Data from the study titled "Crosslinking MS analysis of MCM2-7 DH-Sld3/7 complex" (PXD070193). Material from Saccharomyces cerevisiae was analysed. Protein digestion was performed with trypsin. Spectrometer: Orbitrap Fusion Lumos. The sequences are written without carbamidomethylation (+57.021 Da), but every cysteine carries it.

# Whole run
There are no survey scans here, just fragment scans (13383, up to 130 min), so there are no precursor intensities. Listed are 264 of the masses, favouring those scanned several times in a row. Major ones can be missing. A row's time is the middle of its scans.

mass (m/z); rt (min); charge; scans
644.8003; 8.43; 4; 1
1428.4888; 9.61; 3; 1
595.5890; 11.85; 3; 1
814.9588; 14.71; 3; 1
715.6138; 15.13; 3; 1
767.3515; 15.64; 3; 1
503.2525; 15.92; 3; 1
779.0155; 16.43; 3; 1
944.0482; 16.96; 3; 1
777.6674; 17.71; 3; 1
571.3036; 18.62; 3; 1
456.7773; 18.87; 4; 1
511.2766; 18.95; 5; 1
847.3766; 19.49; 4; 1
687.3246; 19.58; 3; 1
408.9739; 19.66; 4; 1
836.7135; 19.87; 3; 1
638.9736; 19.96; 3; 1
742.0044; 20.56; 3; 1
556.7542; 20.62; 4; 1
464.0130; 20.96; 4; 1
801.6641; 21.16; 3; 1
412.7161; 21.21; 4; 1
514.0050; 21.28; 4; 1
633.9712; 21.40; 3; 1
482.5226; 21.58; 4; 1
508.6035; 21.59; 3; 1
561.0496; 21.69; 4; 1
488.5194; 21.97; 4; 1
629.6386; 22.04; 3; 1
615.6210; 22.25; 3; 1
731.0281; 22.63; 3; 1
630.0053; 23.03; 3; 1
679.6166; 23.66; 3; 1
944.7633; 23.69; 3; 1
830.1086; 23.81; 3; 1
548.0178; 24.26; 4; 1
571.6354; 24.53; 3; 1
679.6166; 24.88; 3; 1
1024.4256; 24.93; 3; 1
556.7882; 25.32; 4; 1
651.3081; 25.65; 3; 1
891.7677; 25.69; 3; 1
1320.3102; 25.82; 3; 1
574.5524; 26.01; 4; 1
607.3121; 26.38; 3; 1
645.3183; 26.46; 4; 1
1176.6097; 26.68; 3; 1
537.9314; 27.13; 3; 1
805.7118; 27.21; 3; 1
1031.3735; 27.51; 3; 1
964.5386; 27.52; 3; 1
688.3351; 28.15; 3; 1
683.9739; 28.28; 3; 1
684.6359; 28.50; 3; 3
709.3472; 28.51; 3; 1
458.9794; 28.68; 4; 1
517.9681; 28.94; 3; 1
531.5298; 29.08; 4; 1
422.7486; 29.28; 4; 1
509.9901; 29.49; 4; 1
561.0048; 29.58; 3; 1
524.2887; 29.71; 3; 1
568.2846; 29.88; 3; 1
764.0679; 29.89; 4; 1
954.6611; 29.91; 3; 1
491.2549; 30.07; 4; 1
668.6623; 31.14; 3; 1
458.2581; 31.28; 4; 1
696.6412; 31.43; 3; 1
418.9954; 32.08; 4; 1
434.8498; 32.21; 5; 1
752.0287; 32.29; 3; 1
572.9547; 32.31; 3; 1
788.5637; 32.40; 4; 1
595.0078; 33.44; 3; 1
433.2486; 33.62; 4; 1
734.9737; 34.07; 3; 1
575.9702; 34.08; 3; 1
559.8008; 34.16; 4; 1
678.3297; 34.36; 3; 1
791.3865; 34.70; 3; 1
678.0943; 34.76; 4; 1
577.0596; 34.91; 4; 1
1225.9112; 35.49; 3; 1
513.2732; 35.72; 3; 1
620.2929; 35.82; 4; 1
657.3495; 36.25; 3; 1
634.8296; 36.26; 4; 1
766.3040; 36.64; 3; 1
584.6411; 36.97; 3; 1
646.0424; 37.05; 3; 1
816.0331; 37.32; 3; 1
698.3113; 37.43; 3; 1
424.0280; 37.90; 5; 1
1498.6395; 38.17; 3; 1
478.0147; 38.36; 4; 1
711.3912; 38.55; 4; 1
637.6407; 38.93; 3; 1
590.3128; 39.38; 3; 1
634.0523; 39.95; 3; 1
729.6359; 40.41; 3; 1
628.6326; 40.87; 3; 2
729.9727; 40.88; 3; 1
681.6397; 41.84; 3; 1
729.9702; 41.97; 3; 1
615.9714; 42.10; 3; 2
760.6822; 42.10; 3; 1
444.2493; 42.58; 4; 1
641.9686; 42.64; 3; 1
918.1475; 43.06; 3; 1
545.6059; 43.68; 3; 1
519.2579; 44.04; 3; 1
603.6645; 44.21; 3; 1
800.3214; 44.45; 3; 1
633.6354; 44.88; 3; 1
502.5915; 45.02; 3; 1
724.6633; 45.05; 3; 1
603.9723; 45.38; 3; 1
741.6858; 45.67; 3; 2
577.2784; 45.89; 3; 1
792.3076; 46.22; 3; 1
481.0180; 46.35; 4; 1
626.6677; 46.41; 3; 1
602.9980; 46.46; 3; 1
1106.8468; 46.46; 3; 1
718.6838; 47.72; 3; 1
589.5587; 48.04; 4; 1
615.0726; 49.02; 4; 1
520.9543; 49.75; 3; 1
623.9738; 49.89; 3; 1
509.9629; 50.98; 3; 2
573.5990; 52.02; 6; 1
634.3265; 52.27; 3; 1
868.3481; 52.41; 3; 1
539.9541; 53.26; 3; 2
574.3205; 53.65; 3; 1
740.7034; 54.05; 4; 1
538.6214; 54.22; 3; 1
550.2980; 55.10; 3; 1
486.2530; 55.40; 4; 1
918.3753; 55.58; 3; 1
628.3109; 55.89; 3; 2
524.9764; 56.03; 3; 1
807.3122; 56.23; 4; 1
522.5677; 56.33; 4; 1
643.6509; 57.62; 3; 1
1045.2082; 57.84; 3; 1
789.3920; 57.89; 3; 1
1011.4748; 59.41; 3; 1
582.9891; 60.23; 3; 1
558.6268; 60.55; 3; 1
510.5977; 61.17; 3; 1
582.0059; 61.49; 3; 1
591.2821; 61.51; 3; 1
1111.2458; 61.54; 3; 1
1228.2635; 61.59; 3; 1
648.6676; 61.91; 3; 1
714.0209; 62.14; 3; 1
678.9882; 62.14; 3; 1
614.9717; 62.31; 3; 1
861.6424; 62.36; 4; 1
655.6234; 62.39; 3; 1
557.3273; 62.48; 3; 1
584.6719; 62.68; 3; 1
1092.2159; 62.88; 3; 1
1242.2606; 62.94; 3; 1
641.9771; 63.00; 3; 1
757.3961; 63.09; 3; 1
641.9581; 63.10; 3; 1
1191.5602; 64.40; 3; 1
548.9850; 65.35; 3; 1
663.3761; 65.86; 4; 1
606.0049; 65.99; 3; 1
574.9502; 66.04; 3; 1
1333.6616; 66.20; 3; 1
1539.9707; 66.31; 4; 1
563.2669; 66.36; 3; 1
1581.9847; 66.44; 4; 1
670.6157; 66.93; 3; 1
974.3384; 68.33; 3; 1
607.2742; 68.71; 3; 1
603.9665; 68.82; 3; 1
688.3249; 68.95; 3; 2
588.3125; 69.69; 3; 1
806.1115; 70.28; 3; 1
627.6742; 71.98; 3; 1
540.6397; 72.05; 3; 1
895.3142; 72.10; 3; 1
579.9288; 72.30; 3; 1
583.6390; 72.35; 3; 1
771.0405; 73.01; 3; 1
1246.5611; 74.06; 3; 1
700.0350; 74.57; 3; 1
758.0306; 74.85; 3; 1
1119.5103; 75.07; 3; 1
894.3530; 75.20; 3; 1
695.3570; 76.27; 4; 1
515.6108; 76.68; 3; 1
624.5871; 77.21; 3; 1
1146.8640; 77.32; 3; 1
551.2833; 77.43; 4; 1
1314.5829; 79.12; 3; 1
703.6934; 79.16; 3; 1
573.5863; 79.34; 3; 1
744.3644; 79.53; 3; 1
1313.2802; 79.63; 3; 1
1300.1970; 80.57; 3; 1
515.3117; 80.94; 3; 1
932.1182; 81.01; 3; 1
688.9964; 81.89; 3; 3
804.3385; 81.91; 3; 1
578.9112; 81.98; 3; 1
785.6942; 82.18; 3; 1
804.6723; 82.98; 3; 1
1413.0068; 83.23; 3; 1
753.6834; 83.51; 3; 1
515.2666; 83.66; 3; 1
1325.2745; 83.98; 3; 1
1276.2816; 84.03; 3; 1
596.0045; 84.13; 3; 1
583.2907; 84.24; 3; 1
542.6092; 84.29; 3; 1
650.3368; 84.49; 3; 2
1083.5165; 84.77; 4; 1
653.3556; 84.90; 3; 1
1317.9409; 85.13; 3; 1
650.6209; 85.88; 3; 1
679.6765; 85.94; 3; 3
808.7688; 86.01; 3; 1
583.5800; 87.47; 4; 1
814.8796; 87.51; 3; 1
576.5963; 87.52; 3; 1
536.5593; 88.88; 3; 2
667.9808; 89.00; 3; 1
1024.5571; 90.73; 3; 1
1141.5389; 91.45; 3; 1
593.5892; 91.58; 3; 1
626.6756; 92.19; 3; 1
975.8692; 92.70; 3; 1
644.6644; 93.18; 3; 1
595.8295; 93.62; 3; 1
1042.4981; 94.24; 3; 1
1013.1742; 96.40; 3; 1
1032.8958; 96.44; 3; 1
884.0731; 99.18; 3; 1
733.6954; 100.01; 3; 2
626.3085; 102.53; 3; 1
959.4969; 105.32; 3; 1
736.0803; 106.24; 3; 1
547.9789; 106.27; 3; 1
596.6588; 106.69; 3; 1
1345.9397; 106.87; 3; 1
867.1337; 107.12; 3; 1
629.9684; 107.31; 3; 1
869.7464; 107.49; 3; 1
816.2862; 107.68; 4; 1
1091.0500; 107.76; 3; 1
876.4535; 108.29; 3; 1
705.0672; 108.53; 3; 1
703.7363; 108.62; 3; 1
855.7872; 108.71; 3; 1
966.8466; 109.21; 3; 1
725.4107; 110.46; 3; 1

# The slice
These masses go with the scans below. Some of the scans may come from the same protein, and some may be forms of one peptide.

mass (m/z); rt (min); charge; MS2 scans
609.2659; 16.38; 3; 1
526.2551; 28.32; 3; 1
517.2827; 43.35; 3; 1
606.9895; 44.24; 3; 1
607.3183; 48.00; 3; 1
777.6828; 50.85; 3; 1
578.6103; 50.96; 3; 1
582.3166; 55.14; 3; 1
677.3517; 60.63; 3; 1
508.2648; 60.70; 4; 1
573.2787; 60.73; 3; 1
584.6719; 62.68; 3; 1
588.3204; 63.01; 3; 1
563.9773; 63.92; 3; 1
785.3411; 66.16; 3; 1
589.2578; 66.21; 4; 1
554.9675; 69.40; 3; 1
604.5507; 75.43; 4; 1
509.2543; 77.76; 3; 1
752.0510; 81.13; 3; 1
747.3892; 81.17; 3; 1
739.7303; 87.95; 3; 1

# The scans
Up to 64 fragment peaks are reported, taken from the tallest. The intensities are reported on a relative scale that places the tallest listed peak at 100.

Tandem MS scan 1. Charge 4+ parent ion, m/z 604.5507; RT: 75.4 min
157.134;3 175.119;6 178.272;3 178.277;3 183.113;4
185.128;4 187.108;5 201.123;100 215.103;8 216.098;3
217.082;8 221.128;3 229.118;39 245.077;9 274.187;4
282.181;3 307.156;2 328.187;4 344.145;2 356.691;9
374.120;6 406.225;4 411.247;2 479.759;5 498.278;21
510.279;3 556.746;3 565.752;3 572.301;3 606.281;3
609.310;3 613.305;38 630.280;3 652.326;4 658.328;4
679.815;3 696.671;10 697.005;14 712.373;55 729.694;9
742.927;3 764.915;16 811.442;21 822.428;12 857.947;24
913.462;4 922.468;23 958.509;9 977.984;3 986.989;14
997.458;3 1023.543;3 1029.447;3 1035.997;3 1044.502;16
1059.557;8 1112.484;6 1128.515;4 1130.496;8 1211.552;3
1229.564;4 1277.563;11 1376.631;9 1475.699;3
Peak labels: 157.134 int. LA-CO, 175.119 y1, 185.128 int. LA, 187.108 int. VD-CO, 201.123 a2, 215.103 int. VD, 217.082 int. DE-CO, 229.118 b2, 245.077 int. DE, 274.187 y2, 307.156 y5 2+, 328.187 b3, 344.145 int. VDE, 356.691 y6 2+, 374.120 int. DEE, 406.225 y7 2+, 411.247 y3, 479.759 y8 2+, 498.278 y4, 510.279 y13 3+, 572.301 y15 3+, 613.305 y5, 658.328 y17 3+, 696.671 y18 3+, 697.005 y18 3+ isotope, 712.373 y6, 729.694 y19 3+, 764.915 y13 2+, 811.442 y7, 822.428 y14 2+, 857.947 y15 2+, 913.462 y16-H2O 2+, 922.468 y16 2+, 958.509 y8, 977.984 y17-H2O 2+, 986.989 y17 2+, 1035.997 y18-NH3 2+, 1044.502 y18 2+, 1059.557 y9
Candidates: {"DLVDEEADERLATFVVDSHVR": "very strong, 99%"}
Source protein: DNA replication licensing factor MCM2 (MCM2, P29469)

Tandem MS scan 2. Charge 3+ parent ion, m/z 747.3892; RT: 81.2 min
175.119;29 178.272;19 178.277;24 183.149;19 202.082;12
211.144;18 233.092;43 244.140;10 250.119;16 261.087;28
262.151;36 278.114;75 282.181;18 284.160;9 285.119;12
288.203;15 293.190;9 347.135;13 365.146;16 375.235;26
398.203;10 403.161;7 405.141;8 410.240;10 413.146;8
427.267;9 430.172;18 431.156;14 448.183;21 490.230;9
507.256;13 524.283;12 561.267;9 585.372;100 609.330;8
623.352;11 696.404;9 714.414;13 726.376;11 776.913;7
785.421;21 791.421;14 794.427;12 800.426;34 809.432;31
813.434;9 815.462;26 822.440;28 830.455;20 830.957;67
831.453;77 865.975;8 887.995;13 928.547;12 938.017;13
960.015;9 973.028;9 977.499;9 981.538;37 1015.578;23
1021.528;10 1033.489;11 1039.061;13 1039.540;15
Peak labels: none made
Candidates: no reliable match

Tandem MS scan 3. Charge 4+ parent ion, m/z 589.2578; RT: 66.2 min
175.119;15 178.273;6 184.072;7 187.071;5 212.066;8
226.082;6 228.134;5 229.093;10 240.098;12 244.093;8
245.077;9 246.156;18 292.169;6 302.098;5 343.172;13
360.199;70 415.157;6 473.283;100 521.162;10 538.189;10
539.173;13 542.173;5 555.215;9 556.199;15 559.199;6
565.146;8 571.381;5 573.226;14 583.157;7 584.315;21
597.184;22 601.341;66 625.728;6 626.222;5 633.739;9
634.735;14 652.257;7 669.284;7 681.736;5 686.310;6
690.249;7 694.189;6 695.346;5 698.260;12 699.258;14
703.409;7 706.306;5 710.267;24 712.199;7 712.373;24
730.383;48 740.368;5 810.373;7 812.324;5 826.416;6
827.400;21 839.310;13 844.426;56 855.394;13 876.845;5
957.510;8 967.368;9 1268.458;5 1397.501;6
Peak labels: 175.119 y1, 187.071 int. GE, 212.066 b2-NH3, 226.082 int. NE-H2O, 228.134 int. IN, 229.093 b2, 244.093 int. NE, 245.077 int. ED, 246.156 y2, 302.098 int. GED, 343.172 y3-NH3, 360.199 y3, 415.157 b4, 473.283 y4, 555.215 b6-H2O, 556.199 b6-NH3, 573.226 b6, 584.315 y5-NH3, 601.341 y5, 669.284 b7-NH3, 686.310 b7, 712.373 y6-H2O, 730.383 y6, 826.416 y7-H2O, 827.400 y7-NH3, 839.310 b8, 844.426 y7, 957.510 y8, 967.368 b9, 1268.458 b12, 1397.501 b13
Candidates: {"NNGESAIEQGEDEINEQLNAR + an aluminium ion in place of three protons (+23.958 Da) (site open)": "strong, 90%"}
Source protein: DNA replication licensing factor MCM2 (MCM2, P29469)

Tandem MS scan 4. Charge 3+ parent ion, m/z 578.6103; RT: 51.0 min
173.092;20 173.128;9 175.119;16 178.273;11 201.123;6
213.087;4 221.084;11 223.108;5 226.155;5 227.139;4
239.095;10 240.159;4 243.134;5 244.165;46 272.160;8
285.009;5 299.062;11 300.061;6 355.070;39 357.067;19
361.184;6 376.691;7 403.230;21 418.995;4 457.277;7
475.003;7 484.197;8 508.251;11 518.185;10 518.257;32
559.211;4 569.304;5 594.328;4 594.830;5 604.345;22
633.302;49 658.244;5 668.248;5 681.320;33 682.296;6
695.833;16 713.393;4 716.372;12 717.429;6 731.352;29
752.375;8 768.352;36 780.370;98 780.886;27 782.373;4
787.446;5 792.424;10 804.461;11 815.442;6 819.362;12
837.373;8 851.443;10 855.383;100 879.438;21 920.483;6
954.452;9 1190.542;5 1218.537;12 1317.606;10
Peak labels: 173.128 int. LS-CO, 175.119 y1, 201.123 int. LS, 403.230 y3, 518.257 y4, 569.304 b5-CH4SO, 633.302 b5, 681.320 y5, 716.372 b6-CH4SO, 752.375 a6, 768.352 y6, 780.370 b6, 815.442 b7-CH4SO, 837.373 y7-H2O, 851.443 a7, 855.383 y7, 879.438 b7, 954.452 y8, 1317.606 y11
Candidates: {"M[+15.9949]RLSEFVSSYDLDR": "very strong, 99%"}
Source protein: DNA replication licensing factor MCM2 (MCM2, P29469)

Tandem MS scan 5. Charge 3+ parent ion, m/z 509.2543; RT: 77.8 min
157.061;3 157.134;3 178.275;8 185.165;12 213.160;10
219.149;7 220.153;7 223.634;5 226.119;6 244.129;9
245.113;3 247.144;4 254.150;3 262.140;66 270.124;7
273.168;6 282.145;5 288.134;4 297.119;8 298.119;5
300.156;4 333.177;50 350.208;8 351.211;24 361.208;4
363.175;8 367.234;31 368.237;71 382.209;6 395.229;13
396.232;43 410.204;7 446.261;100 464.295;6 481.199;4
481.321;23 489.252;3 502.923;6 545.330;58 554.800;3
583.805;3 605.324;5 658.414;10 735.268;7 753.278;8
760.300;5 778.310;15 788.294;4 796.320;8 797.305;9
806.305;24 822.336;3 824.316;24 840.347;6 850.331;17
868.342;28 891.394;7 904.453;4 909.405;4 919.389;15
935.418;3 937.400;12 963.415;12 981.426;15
Peak labels: 185.165 int. LV-CO, 213.160 int. LV, 223.634 y4 2+, 244.129 y2-H2O, 245.113 y2-NH3, 262.140 y2, 273.168 y5 2+, 288.134 a2, 298.119 b2-H2O, 300.156 int. LAD, 333.177 y3, 446.261 y4, 545.330 y5, 658.414 y6, 797.305 b7, 840.347 a8, 850.331 b8-H2O, 868.342 b8, 963.415 b9-H2O, 981.426 b9
Candidates: {"EWTLEGGALVLADK + an aluminium ion in place of three protons (+23.958 Da) (site open)": "weak, 40%", "anything else": "weak, 60%"}
Source protein: DNA replication licensing factor MCM2 (MCM2, P29469), if the peptide is right

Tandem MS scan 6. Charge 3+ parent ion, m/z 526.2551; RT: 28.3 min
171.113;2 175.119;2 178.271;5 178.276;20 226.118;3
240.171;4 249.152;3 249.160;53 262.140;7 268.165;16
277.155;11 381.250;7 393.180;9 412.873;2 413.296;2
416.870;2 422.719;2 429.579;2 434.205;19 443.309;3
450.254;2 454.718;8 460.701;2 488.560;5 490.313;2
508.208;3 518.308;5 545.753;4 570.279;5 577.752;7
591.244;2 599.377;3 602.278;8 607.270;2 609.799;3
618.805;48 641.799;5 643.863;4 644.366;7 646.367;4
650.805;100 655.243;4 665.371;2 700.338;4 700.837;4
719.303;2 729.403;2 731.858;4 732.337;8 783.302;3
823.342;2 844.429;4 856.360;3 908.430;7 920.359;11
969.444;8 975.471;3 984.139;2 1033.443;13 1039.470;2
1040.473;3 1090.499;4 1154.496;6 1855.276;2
Peak labels: 240.171 int. PK[+42.0106]-CO, 249.160 a2, 262.140 y2, 268.165 int. PK[+42.0106], 277.155 b2, 381.250 int. PK[+42.0106]L, 393.180 y3, 434.205 y10 3+, 488.560 y11 3+, 508.208 y4, 518.308 int. PK[+42.0106]LH, 570.279 y9-CH4SO 2+, 591.244 y5-CH4SO, 602.278 y9 2+, 618.805 y10-CH4SO 2+, 641.799 y10-H2O 2+, 646.367 int. PK[+42.0106]LHQ, 650.805 y10 2+, 655.243 y5, 700.338 y11-CH4SO 2+, 700.837 y11-CH4SO 2+ isotope, 719.303 y6-CH4SO, 732.337 y11 2+, 783.302 y6, 856.360 y7-CH4SO, 920.359 y7, 969.444 y8-CH4SO, 1033.443 y8
Candidates: {"IYPK[+42.0106]LHQM[+15.9949]DMDK": "strong, 90%"}
Source protein: DNA replication licensing factor MCM2 (MCM2, P29469)

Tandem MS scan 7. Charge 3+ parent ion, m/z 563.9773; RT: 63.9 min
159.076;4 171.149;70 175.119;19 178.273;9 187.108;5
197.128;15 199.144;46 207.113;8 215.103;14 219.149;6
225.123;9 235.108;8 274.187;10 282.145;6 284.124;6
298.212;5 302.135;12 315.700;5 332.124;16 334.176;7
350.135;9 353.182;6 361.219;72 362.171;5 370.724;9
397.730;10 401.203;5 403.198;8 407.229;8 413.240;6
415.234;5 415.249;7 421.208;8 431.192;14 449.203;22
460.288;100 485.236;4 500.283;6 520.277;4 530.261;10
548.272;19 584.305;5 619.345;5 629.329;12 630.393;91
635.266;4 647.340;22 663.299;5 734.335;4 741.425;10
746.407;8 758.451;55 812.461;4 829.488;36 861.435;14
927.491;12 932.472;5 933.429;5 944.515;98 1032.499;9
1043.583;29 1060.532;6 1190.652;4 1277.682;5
Peak labels: 171.149 a2, 175.119 y1, 187.108 int. VS, 199.144 b2, 207.113 int. SF-CO, 215.103 int. VD, 235.108 int. SF, 274.187 y2, 284.124 int. VDS-H2O, 298.212 b3, 302.135 int. VDS, 315.700 y5 2+, 332.124 int. DSF-H2O, 334.176 int. SFV, 350.135 int. DSF, 361.219 y3, 362.171 int. FVD, 370.724 y6-H2O 2+, 401.203 int. VVDS, 413.240 b4, 415.249 y7 2+, 449.203 int. VDSF, 460.288 y4, 485.236 int. DAQK[+42.0106], 619.345 a6, 629.329 b6-H2O, 630.393 y5, 647.340 b6, 741.425 y6-NH3, 746.407 b7, 758.451 y6, 812.461 y7-NH3, 829.488 y7, 861.435 b8, 927.491 y8-NH3, 932.472 b9, 944.515 y8, 1043.583 y9, 1060.532 b10, 1190.652 y10, 1277.682 y11
Candidates: {"VVVDSFVDAQK[+42.0106]VSVR": "strong, 90%"}
Source protein: DNA replication licensing factor MCM2 (MCM2, P29469)

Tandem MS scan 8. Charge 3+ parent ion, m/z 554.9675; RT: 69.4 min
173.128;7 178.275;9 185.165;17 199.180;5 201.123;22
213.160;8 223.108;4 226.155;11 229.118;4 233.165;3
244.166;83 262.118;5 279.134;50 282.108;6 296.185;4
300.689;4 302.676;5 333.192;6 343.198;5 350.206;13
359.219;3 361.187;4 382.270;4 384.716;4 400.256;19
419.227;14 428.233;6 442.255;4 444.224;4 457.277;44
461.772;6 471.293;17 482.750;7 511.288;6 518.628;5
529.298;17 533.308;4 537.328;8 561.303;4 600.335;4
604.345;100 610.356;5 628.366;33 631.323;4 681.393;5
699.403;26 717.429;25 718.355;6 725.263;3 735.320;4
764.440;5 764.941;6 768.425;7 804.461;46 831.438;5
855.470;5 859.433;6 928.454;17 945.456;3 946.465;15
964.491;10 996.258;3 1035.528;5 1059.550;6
Peak labels: 201.123 a2, 226.155 y2-H2O, 229.118 b2, 244.166 y2, 262.118 int. FGG, 302.676 y6 2+, 343.198 int. TAVA, 350.206 b7 2+, 359.219 y7 2+, 361.187 int. FGGV, 400.256 y4, 457.277 y5, 482.750 y9 2+, 511.288 b5-H2O, 529.298 b5, 604.345 y6, 610.356 b6-H2O, 628.366 b6, 681.393 b7-H2O, 699.403 b7, 717.429 y7, 804.461 y8, 831.438 a8, 859.433 b8, 928.454 b9-H2O, 946.465 b9, 964.491 y9, 1035.528 y10, 1059.550 b10
Candidates: {"DIKTAVACSLFGGVPK": "very strong, 99%"}
Source protein: DNA replication licensing factor MCM2 (MCM2, P29469)

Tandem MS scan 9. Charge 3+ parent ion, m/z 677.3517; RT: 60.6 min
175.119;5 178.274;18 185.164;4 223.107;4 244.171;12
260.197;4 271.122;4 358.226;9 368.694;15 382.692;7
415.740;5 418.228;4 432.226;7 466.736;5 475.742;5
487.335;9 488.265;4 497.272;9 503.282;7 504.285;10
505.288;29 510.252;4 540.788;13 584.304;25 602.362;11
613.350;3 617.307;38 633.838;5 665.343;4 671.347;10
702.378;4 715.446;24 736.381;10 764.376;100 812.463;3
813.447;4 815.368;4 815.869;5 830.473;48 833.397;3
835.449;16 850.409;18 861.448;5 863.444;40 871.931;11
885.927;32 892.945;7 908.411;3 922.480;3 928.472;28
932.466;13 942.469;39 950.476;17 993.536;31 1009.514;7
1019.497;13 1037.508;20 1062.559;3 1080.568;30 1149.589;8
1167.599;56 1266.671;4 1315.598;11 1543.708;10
Peak labels: 244.171 y4 2+, 260.197 y2, 271.122 b2-NH3, 358.226 y6 2+, 382.692 b6 2+, 415.740 y7 2+, 432.226 b7 2+, 466.736 b8-H2O 2+, 475.742 b8 2+, 487.335 y4, 488.265 b4, 497.272 y8 2+, 510.252 b9-H2O 2+, 540.788 y9 2+, 584.304 y10 2+, 602.362 y5, 617.307 b5, 633.838 y11 2+, 671.347 parent-H2O 3+, 715.446 y6, 736.381 a6, 764.376 b6, 812.463 y7-H2O, 813.447 y7-NH3, 830.473 y7, 835.449 a7, 850.409 b14 2+, 863.444 b7, 885.927 b15 2+, 922.480 a8, 932.466 b8-H2O, 942.469 b16 2+, 950.476 b8, 993.536 y8, 1009.514 a9, 1019.497 b9-H2O, 1037.508 b9, 1062.559 y9-H2O, 1080.568 y9, 1149.589 y10-H2O, 1167.599 y10, 1266.671 y11, 1315.598 b11, 1543.708 b13
Candidates: {"MRLSEFVSSYDLDRAIK": "very strong, 99%"}
Source protein: DNA replication licensing factor MCM2 (MCM2, P29469)

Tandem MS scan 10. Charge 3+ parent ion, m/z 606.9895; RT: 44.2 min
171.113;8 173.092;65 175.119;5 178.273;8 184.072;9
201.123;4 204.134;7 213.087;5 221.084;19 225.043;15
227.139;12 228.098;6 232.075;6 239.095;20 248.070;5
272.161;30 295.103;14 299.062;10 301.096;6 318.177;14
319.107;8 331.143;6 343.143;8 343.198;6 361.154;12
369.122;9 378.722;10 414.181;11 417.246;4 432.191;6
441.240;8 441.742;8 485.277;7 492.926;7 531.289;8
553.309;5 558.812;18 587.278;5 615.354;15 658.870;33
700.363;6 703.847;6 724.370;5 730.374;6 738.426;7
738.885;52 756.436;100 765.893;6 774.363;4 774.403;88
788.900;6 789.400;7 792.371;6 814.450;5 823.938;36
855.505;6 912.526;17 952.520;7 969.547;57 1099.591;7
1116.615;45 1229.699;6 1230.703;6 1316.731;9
Peak labels: 171.113 int. AV, 173.092 b2, 201.123 int. SL, 204.134 y2, 232.075 int. AC, 248.070 int. CS, 272.161 b3, 301.096 int. ACS-H2O, 318.177 y3, 319.107 int. ACS, 331.143 int. VAC, 343.143 int. CSL-H2O, 343.198 b4, 361.154 int. CSL, 378.722 y7 2+, 417.246 y4, 432.191 int. ACSL, 485.277 y10 2+, 531.289 y5, 553.309 int. PKNVN, 558.812 y11 2+, 615.354 y12 2+, 658.870 y13 2+, 730.374 y14-NH3 2+, 738.885 y14 2+, 756.436 y7, 765.893 y15-NH3 2+, 774.403 y15 2+, 823.938 y16 2+, 855.505 y8, 912.526 y9, 952.520 y10-NH3, 969.547 y10, 1099.591 y11-NH3, 1116.615 y11, 1229.699 y12, 1230.703 y12 isotope, 1316.731 y13
Candidates: {"TAVACSLFGGVPKNVNGK": "very strong, 99%"}
Source protein: DNA replication licensing factor MCM2 (MCM2, P29469)

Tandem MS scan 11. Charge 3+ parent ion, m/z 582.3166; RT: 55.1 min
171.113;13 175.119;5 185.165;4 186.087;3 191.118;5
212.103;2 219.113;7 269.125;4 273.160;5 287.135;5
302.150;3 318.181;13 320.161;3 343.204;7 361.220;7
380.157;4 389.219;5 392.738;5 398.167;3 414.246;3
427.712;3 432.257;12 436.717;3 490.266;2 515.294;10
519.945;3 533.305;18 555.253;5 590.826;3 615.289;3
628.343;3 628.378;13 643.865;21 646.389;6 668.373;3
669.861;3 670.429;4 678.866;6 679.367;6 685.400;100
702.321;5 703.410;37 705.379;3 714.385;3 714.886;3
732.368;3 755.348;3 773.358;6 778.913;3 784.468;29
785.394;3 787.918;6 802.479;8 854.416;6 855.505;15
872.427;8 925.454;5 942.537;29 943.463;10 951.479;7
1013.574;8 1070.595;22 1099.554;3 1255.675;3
Peak labels: none made
Candidates: unassigned

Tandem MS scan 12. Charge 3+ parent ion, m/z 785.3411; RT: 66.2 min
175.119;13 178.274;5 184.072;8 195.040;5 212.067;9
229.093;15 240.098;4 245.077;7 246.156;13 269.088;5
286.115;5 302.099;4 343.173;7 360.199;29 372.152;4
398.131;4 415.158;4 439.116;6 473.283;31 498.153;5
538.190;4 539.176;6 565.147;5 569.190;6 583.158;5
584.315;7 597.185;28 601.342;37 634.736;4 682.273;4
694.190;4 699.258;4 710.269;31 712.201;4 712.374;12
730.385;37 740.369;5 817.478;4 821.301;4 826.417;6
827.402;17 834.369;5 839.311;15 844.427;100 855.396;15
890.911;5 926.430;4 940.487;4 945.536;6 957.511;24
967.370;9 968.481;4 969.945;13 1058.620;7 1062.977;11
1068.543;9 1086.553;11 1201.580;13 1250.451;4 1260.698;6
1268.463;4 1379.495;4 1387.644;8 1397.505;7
Same neutral mass as scan 3, in a different charge state and at about the same time. A modification may sit on another residue here, which would move the fragments between the two sites. Recurring here: that scan's y1, y2, y3, y4, y5, y6, y7 and y8.
Peak labels: 175.119 y1, 212.067 b2-NH3, 229.093 b2, 245.077 int. ED, 246.156 y2, 269.088 b3-NH3, 286.115 b3, 302.099 int. GED, 343.173 y3-NH3, 360.199 y3, 372.152 int. NEQ, 439.116 b4, 473.283 y4, 569.190 a6, 584.315 y5-NH3, 597.185 b6, 601.342 y5, 682.273 a7, 710.269 b7, 712.374 y6-H2O, 730.385 y6, 821.301 b8-H2O, 826.417 y7-H2O, 827.402 y7-NH3, 839.311 b8, 844.427 y7, 940.487 y8-NH3, 957.511 y8, 967.370 b9, 1068.543 y9-H2O, 1086.553 y9, 1201.580 y10, 1250.451 b12-H2O, 1268.463 b12, 1379.495 b13-H2O, 1387.644 y12, 1397.505 b13
Candidates: {"NNGESAIEQGEDEINEQLNAR + an aluminium ion in place of three protons (+23.958 Da) (site open)": "strong, 90%"}
Source protein: DNA replication licensing factor MCM2 (MCM2, P29469)

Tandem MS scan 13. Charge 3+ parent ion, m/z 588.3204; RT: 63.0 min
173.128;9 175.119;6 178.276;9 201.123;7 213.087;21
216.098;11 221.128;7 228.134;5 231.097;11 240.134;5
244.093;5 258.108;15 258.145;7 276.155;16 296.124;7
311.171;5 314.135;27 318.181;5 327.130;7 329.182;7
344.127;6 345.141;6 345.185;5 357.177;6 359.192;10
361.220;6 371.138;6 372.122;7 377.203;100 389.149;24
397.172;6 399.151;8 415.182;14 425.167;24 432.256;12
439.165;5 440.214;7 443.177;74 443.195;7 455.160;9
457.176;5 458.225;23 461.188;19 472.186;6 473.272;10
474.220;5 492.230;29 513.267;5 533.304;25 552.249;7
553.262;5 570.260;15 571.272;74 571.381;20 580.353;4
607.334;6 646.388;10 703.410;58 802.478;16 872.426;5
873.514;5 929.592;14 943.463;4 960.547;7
Peak labels: 175.119 y1, 318.181 b3, 361.220 y3, 432.256 y4, 533.304 y5, 646.388 y6, 703.410 y7, 802.478 y8, 872.426 b10-H2O, 873.514 y9, 943.463 b11-H2O, 960.547 y10
Candidates: {"AVFATGQGASAVGLTASVR": "very strong, 99%"}
Source protein: DNA replication licensing factor MCM2 (MCM2, P29469)

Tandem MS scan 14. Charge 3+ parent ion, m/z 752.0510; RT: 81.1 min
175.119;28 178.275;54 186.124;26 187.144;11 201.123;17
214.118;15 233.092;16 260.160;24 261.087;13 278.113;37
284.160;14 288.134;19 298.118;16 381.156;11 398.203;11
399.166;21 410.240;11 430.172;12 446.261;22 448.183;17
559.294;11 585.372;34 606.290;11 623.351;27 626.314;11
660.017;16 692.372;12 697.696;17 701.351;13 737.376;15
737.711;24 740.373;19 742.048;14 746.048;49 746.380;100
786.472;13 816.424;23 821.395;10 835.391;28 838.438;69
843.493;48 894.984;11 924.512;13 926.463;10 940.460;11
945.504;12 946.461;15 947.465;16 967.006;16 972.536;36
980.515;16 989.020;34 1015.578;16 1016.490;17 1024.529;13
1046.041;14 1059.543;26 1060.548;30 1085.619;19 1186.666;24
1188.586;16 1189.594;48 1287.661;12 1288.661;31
Peak labels: 175.119 y1, 261.087 b2-NH3, 278.113 b2, 410.240 int. PLAQ, 448.183 b4-H2O, 585.372 y5, 623.351 int. PLAQNV, 697.696 y19 3+, 746.048 parent-H2O 3+, 746.380 parent-NH3 3+, 835.391 y7-H2O, 838.438 y15 2+, 894.984 y16 2+, 945.504 y17 2+, 980.515 y18-NH3 2+, 989.020 y18 2+, 1046.041 y19 2+, 1288.661 b12
Candidates: {"YNSTLPLAQNVSLTEPILSR and a calcium ion in place of two protons (+37.947 Da), position not fixed by the fragments": "weak, 40%", "anything else": "weak, 60%"}
Source protein: DNA replication licensing factor MCM2 (MCM2, P29469), if the peptide is right

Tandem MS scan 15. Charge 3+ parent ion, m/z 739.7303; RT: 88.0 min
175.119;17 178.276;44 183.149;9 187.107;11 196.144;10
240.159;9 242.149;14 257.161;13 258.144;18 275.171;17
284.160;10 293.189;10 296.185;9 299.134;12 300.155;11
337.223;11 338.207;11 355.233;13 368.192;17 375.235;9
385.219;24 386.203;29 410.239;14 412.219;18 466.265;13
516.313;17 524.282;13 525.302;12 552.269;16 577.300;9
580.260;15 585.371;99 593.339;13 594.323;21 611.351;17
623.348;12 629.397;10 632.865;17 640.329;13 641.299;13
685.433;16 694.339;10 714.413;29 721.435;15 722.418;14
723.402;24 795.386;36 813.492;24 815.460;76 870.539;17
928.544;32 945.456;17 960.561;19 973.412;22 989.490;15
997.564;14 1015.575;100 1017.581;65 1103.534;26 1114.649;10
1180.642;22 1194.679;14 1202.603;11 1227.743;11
Peak labels: 175.119 y1, 293.189 y5 2+, 375.235 y3, 410.239 int. PLAQ, 524.282 int. PLAQN, 552.269 a5, 580.260 b5, 585.371 y5, 623.348 int. PLAQNV, 714.413 y6, 815.460 y7, 928.544 y8, 989.490 b9, 997.564 y9-H2O, 1015.575 y9, 1103.534 b10, 1114.649 y10, 1202.603 b11
Candidates: {"YN[+0.9840]STLPLAQNVSLTEPILSR": "strong, 95%"}
Source protein: DNA replication licensing factor MCM2 (MCM2, P29469)

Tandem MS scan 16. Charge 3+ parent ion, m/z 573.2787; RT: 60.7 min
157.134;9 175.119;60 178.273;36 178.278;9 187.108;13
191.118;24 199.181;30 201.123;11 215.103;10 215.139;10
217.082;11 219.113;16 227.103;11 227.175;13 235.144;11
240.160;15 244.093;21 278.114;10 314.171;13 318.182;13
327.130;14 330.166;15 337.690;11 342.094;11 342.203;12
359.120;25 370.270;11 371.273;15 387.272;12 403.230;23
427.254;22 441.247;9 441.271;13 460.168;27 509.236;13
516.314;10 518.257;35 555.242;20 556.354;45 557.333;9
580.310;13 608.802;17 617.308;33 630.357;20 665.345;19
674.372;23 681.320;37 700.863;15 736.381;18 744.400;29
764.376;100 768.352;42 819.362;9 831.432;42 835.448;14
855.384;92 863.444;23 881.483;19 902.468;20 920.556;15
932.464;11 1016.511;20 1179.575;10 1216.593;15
Against scan 4, this peptide measures about 15.99 Da lighter. Recurring here: that scan's y1, y3, y4, y5, y6 and y7. Shifted by that mass: scan 4's b5 to 617.308, b6 to 764.376, b7 to 863.444.
Peak labels: 175.119 y1, 330.166 int. LSE, 403.230 y3, 518.257 y4, 617.308 b5, 681.320 y5, 736.381 a6, 764.376 b6, 768.352 y6, 835.448 a7, 855.384 y7, 863.444 b7, 932.464 b8-H2O
Candidates: {"MRLSEFVSSYDLDR": "very strong, 99%"}
Source protein: DNA replication licensing factor MCM2 (MCM2, P29469)

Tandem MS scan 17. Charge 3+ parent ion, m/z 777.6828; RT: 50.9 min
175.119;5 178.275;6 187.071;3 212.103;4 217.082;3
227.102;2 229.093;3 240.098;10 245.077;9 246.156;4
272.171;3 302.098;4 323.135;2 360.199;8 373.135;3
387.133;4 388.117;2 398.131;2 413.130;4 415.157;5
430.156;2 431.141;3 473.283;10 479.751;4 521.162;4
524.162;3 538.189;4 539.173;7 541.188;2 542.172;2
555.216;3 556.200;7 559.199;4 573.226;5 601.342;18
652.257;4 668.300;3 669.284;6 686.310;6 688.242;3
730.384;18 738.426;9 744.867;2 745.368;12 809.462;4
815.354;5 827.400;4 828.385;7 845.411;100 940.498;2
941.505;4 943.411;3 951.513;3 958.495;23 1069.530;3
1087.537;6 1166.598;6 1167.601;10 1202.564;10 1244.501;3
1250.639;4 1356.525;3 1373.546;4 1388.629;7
Compared with scan 12, this peptide measures about 22.97 Da lighter. The peaks in common include that scan's b2, y1, y2, y3, y4, y5 and y6.
Peak labels: 175.119 y1, 187.071 int. GE, 217.082 int. ES, 229.093 b2, 245.077 int. ED, 246.156 y2, 302.098 int. GED, 360.199 y3, 373.135 int. N[+0.9840]EQ, 398.131 b4-NH3, 415.157 b4, 430.156 int. QGED, 431.141 int. GEDE, 473.283 y4, 479.751 y8 2+, 555.216 b6-H2O, 556.200 b6-NH3, 573.226 b6, 601.342 y5, 668.300 b7-H2O, 669.284 b7-NH3, 686.310 b7, 730.384 y6, 815.354 b8, 827.400 y7-H2O, 828.385 y7-NH3, 845.411 y7, 943.411 b9, 958.495 y8, 1069.530 y9-H2O, 1087.537 y9, 1202.564 y10, 1244.501 b12, 1356.525 b13-NH3, 1373.546 b13, 1388.629 y12
Candidates: {"NNGESAIEQGEDEIN[+0.9840]EQLNAR": "very strong, 99%"}
Source protein: DNA replication licensing factor MCM2 (MCM2, P29469)

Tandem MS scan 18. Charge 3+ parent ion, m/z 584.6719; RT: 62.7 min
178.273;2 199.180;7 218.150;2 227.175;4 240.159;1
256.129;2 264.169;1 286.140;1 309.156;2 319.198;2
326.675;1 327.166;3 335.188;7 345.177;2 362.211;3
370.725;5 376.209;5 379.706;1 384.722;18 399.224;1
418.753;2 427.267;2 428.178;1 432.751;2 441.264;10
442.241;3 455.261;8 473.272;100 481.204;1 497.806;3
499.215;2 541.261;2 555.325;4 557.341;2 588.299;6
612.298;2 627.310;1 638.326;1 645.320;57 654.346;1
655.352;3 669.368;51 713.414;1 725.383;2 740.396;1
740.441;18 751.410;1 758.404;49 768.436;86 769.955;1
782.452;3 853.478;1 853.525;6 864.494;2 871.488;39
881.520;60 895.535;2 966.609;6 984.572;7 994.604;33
Peak labels: 199.180 int. LL-CO, 218.150 y2, 227.175 int. LL, 256.129 int. PGT, 286.140 y6-NH3 2+, 319.198 y3, 326.675 b6-NH3 2+, 327.166 int. PGTA, 335.188 b6 2+, 376.209 b7-NH3 2+, 379.706 y8 2+, 384.722 b7 2+, 399.224 int. LLGD, 432.751 b8-NH3 2+, 441.264 b8 2+, 442.241 b4, 455.261 y5-H2O, 473.272 y5, 497.806 b9 2+, 555.325 b5, 588.299 y6, 627.310 y7-H2O, 645.320 y7, 669.368 b6, 740.396 y8-H2O, 740.441 a7, 751.410 b7-NH3, 758.404 y8, 768.436 b7, 853.478 y9-H2O, 853.525 a8, 864.494 b8-NH3, 871.488 y9, 881.520 b8, 966.609 a9, 984.572 y10, 994.604 b9
Candidates: {"LRGDINVLLLGDPGTAK": "weak, 50%", "IRGDINVLLLGDPGTAK": "weak, 50%"}
Source protein: DNA replication licensing factor MCM2 (MCM2, P29469) (or a close relative)

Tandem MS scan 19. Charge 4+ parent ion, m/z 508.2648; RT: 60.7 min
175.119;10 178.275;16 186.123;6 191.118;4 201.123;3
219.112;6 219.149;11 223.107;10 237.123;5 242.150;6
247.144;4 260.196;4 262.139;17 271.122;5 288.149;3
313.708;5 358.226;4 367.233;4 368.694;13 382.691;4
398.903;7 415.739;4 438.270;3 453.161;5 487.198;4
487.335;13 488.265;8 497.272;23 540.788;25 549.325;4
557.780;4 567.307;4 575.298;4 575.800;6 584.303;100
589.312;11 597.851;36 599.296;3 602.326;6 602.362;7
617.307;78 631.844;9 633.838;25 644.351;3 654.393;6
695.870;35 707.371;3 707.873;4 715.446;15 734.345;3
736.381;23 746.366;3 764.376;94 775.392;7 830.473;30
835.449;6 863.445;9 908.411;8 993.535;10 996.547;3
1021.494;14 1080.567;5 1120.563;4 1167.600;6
The same neutral mass as scan 9, in a different charge state and at about the same time. Recurring here: scan 9's y7 2+, y8, y8 2+, y9, y9 2+, y10, y10 2+ and y11 2+.
Peak labels: 201.123 b3 2+, 219.149 int. FV-CO, 247.144 int. FV, 260.196 y2, 271.122 b2-NH3, 288.149 b2, 358.226 y6 2+, 382.691 b6 2+, 415.739 y7 2+, 453.161 int. SSYD, 487.335 y4, 488.265 b4, 497.272 y8 2+, 540.788 y9 2+, 575.298 y10-H2O 2+, 584.303 y10 2+, 589.312 a5, 599.296 b5-H2O, 602.362 y5, 617.307 b5, 633.838 y11 2+, 707.371 y12 2+, 707.873 y12 2+ isotope, 715.446 y6, 736.381 a6, 746.366 b6-H2O, 764.376 b6, 830.473 y7, 835.449 a7, 863.445 b7, 993.535 y8, 1080.567 y9, 1167.600 y10
Candidates: {"MRLSEFVSSYDLDRAIK": "very strong, 99%"}
Source protein: DNA replication licensing factor MCM2 (MCM2, P29469)

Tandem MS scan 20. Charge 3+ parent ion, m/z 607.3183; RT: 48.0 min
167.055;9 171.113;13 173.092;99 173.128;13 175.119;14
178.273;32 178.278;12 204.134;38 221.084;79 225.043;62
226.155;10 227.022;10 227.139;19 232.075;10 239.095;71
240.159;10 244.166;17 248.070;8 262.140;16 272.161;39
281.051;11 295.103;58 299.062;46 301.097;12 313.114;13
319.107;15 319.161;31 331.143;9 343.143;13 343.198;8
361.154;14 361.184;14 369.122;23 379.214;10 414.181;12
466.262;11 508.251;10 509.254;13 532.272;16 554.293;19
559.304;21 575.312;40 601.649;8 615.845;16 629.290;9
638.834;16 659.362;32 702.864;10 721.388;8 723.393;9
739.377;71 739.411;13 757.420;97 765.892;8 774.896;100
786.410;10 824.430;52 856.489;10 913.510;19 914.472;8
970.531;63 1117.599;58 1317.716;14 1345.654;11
Compared with scan 10, the neutral mass is about 0.99 Da heavier. Shared peaks include scan 10's b2, b3, b4 and y2. Moved by the same mass, divided by the ion's charge: that scan's y3 to 319.161, y5 to 532.272, y7 to 757.420, y7 2+ to 379.214, y8 to 856.489.
Peak labels: 171.113 int. AV, 173.092 b2, 204.134 y2, 226.155 int. PK, 232.075 int. AC, 244.166 a3, 248.070 int. CS, 272.161 b3, 301.097 int. ACS-H2O, 319.107 int. ACS, 319.161 y3, 331.143 int. VAC, 343.143 int. CSL-H2O, 343.198 b4, 361.154 int. CSL, 379.214 y7 2+, 532.272 y5, 554.293 int. PKNVN[+0.9840], 559.304 y11 2+, 615.845 y12 2+, 659.362 y13 2+, 739.377 y14 2+, 757.420 y7, 765.892 y15-H2O 2+, 774.896 y15 2+, 824.430 y16 2+, 856.489 y8, 913.510 y9, 970.531 y10, 1117.599 y11, 1317.716 y13
Candidates: {"TAVACSLFGGVPKNVN[+0.9840]GK": "very strong, 98%"}
Source protein: DNA replication licensing factor MCM2 (MCM2, P29469)

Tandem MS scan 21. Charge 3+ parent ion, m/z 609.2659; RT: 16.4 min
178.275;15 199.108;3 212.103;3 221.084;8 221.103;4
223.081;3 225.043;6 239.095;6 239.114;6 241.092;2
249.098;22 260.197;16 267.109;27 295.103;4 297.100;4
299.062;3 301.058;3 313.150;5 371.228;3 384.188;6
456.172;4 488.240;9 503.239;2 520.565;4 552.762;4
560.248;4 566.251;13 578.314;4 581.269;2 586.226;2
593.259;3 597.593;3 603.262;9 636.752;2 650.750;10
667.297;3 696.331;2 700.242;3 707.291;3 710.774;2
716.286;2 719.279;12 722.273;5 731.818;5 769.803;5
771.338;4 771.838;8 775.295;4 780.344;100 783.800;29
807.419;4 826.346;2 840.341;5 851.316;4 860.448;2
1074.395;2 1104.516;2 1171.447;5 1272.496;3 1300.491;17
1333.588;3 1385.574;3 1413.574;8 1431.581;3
Peak labels: 239.114 a2, 249.098 b2-H2O, 260.197 y2, 267.109 b2, 371.228 y3-H2O, 456.172 int. PEND, 488.240 y8 2+, 520.565 y13 3+, 552.762 y9 2+, 566.251 y14 3+, 603.262 parent-H2O 3+, 667.297 y11 2+, 700.242 int. PENDED, 719.279 b12 2+, 722.273 b6, 731.818 y12 2+, 771.338 y13-H2O 2+, 771.838 y13-NH3 2+, 780.344 y13 2+, 783.800 b13 2+, 840.341 b14 2+, 851.316 b7, 860.448 y7, 1104.516 y9, 1333.588 y11
Candidates: {"[+42.0106]-SHPENDEDREGEELK": "strong, 85%", "anything else": "very weak, 15%"}
Source protein: DNA replication licensing factor MCM2 (MCM2, P29469)

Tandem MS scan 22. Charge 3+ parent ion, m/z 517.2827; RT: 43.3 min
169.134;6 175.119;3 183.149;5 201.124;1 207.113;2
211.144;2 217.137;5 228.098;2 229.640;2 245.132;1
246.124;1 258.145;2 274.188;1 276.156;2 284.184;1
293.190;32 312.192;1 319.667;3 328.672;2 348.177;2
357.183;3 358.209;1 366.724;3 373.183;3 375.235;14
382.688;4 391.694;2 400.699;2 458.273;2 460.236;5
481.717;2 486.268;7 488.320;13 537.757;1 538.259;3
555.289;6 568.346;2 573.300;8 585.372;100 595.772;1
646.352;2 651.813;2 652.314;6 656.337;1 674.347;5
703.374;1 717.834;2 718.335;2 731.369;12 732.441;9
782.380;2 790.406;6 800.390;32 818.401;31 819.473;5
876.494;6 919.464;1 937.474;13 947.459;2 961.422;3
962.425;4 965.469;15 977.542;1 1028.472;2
Peak labels: 175.119 y1, 183.149 int. PI-CO, 201.124 int. SI, 211.144 int. PI, 274.188 y2, 284.184 y5-H2O 2+, 293.190 y5 2+, 312.192 int. PIT, 328.672 b6-H2O 2+, 357.183 b7-H2O 2+, 358.209 y3-NH3, 366.724 y6 2+, 373.183 b3, 375.235 y3, 400.699 b8-H2O 2+, 458.273 a4, 486.268 b4, 488.320 y4, 555.289 b5-H2O, 568.346 y5-NH3, 573.300 b5, 585.372 y5, 646.352 a6, 656.337 b6-H2O, 674.347 b6, 703.374 a7, 731.369 b7, 732.441 y6, 790.406 a8, 800.390 b8-H2O, 818.401 b8, 819.473 y7, 876.494 y8, 937.474 a9, 947.459 b9-H2O, 965.469 b9, 977.542 y9
Candidates: {"RESISTGSFPITVR": "very strong, 99%"}
Source protein: DNA replication licensing factor MCM2 (MCM2, P29469)

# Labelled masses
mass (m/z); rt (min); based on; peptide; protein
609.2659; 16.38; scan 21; [+42.0106]-SHPENDEDREGEELK; MCM2
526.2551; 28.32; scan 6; IYPK[+42.0106]LHQM[+15.9949]DMDK; MCM2
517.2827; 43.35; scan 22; RESISTGSFPITVR; MCM2
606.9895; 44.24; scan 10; TAVACSLFGGVPKNVNGK; MCM2
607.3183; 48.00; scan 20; TAVACSLFGGVPKNVN[+0.9840]GK; MCM2
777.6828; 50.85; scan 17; NNGESAIEQGEDEIN[+0.9840]EQLNAR; MCM2
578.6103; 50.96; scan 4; M[+15.9949]RLSEFVSSYDLDR; MCM2
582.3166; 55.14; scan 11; unknown; -
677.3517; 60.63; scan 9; MRLSEFVSSYDLDRAIK; MCM2
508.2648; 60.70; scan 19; MRLSEFVSSYDLDRAIK; MCM2
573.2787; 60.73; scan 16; MRLSEFVSSYDLDR; MCM2
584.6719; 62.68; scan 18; LRGDINVLLLGDPGTAK (I or L uncertain); MCM2 (or a close relative)
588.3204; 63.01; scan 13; AVFATGQGASAVGLTASVR; MCM2
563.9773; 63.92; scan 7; VVVDSFVDAQK[+42.0106]VSVR; MCM2
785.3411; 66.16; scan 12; NNGESAIEQGEDEINEQLNAR with an aluminium ion in place of three protons (+23.958 Da); the site is not settled; MCM2
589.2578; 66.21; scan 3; NNGESAIEQGEDEINEQLNAR plus an aluminium ion in place of three protons (+23.958 Da), site not determined; MCM2
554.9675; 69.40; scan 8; DIKTAVACSLFGGVPK; MCM2
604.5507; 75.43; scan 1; DLVDEEADERLATFVVDSHVR; MCM2
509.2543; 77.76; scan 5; EWTLEGGALVLADK and an aluminium ion in place of three protons (+23.958 Da), position not fixed by the fragments (only a guess); MCM2, if the peptide is right
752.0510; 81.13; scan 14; YNSTLPLAQNVSLTEPILSR, carrying a calcium ion in place of two protons (+37.947 Da) at an undetermined site (only a guess); MCM2, if the peptide is right
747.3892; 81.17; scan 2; unknown; -
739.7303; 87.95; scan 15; YN[+0.9840]STLPLAQNVSLTEPILSR; MCM2

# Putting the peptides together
- Scans 1, 3, 4, 6, 7, 8, 9, 10, 12, 13, 15, 16, 17, 18, 19, 20, 21 and 22: 13 peptides of DNA replication licensing factor MCM2 (MCM2, P29469). These scans cover residues 510-530, 533-549, 563-581, 657-676, 685-741, 774-785, 795-808 and 823-854 of its 868 residues. 1 of the peptides could also come from a close relative. Scans 5 and 14 may belong here too.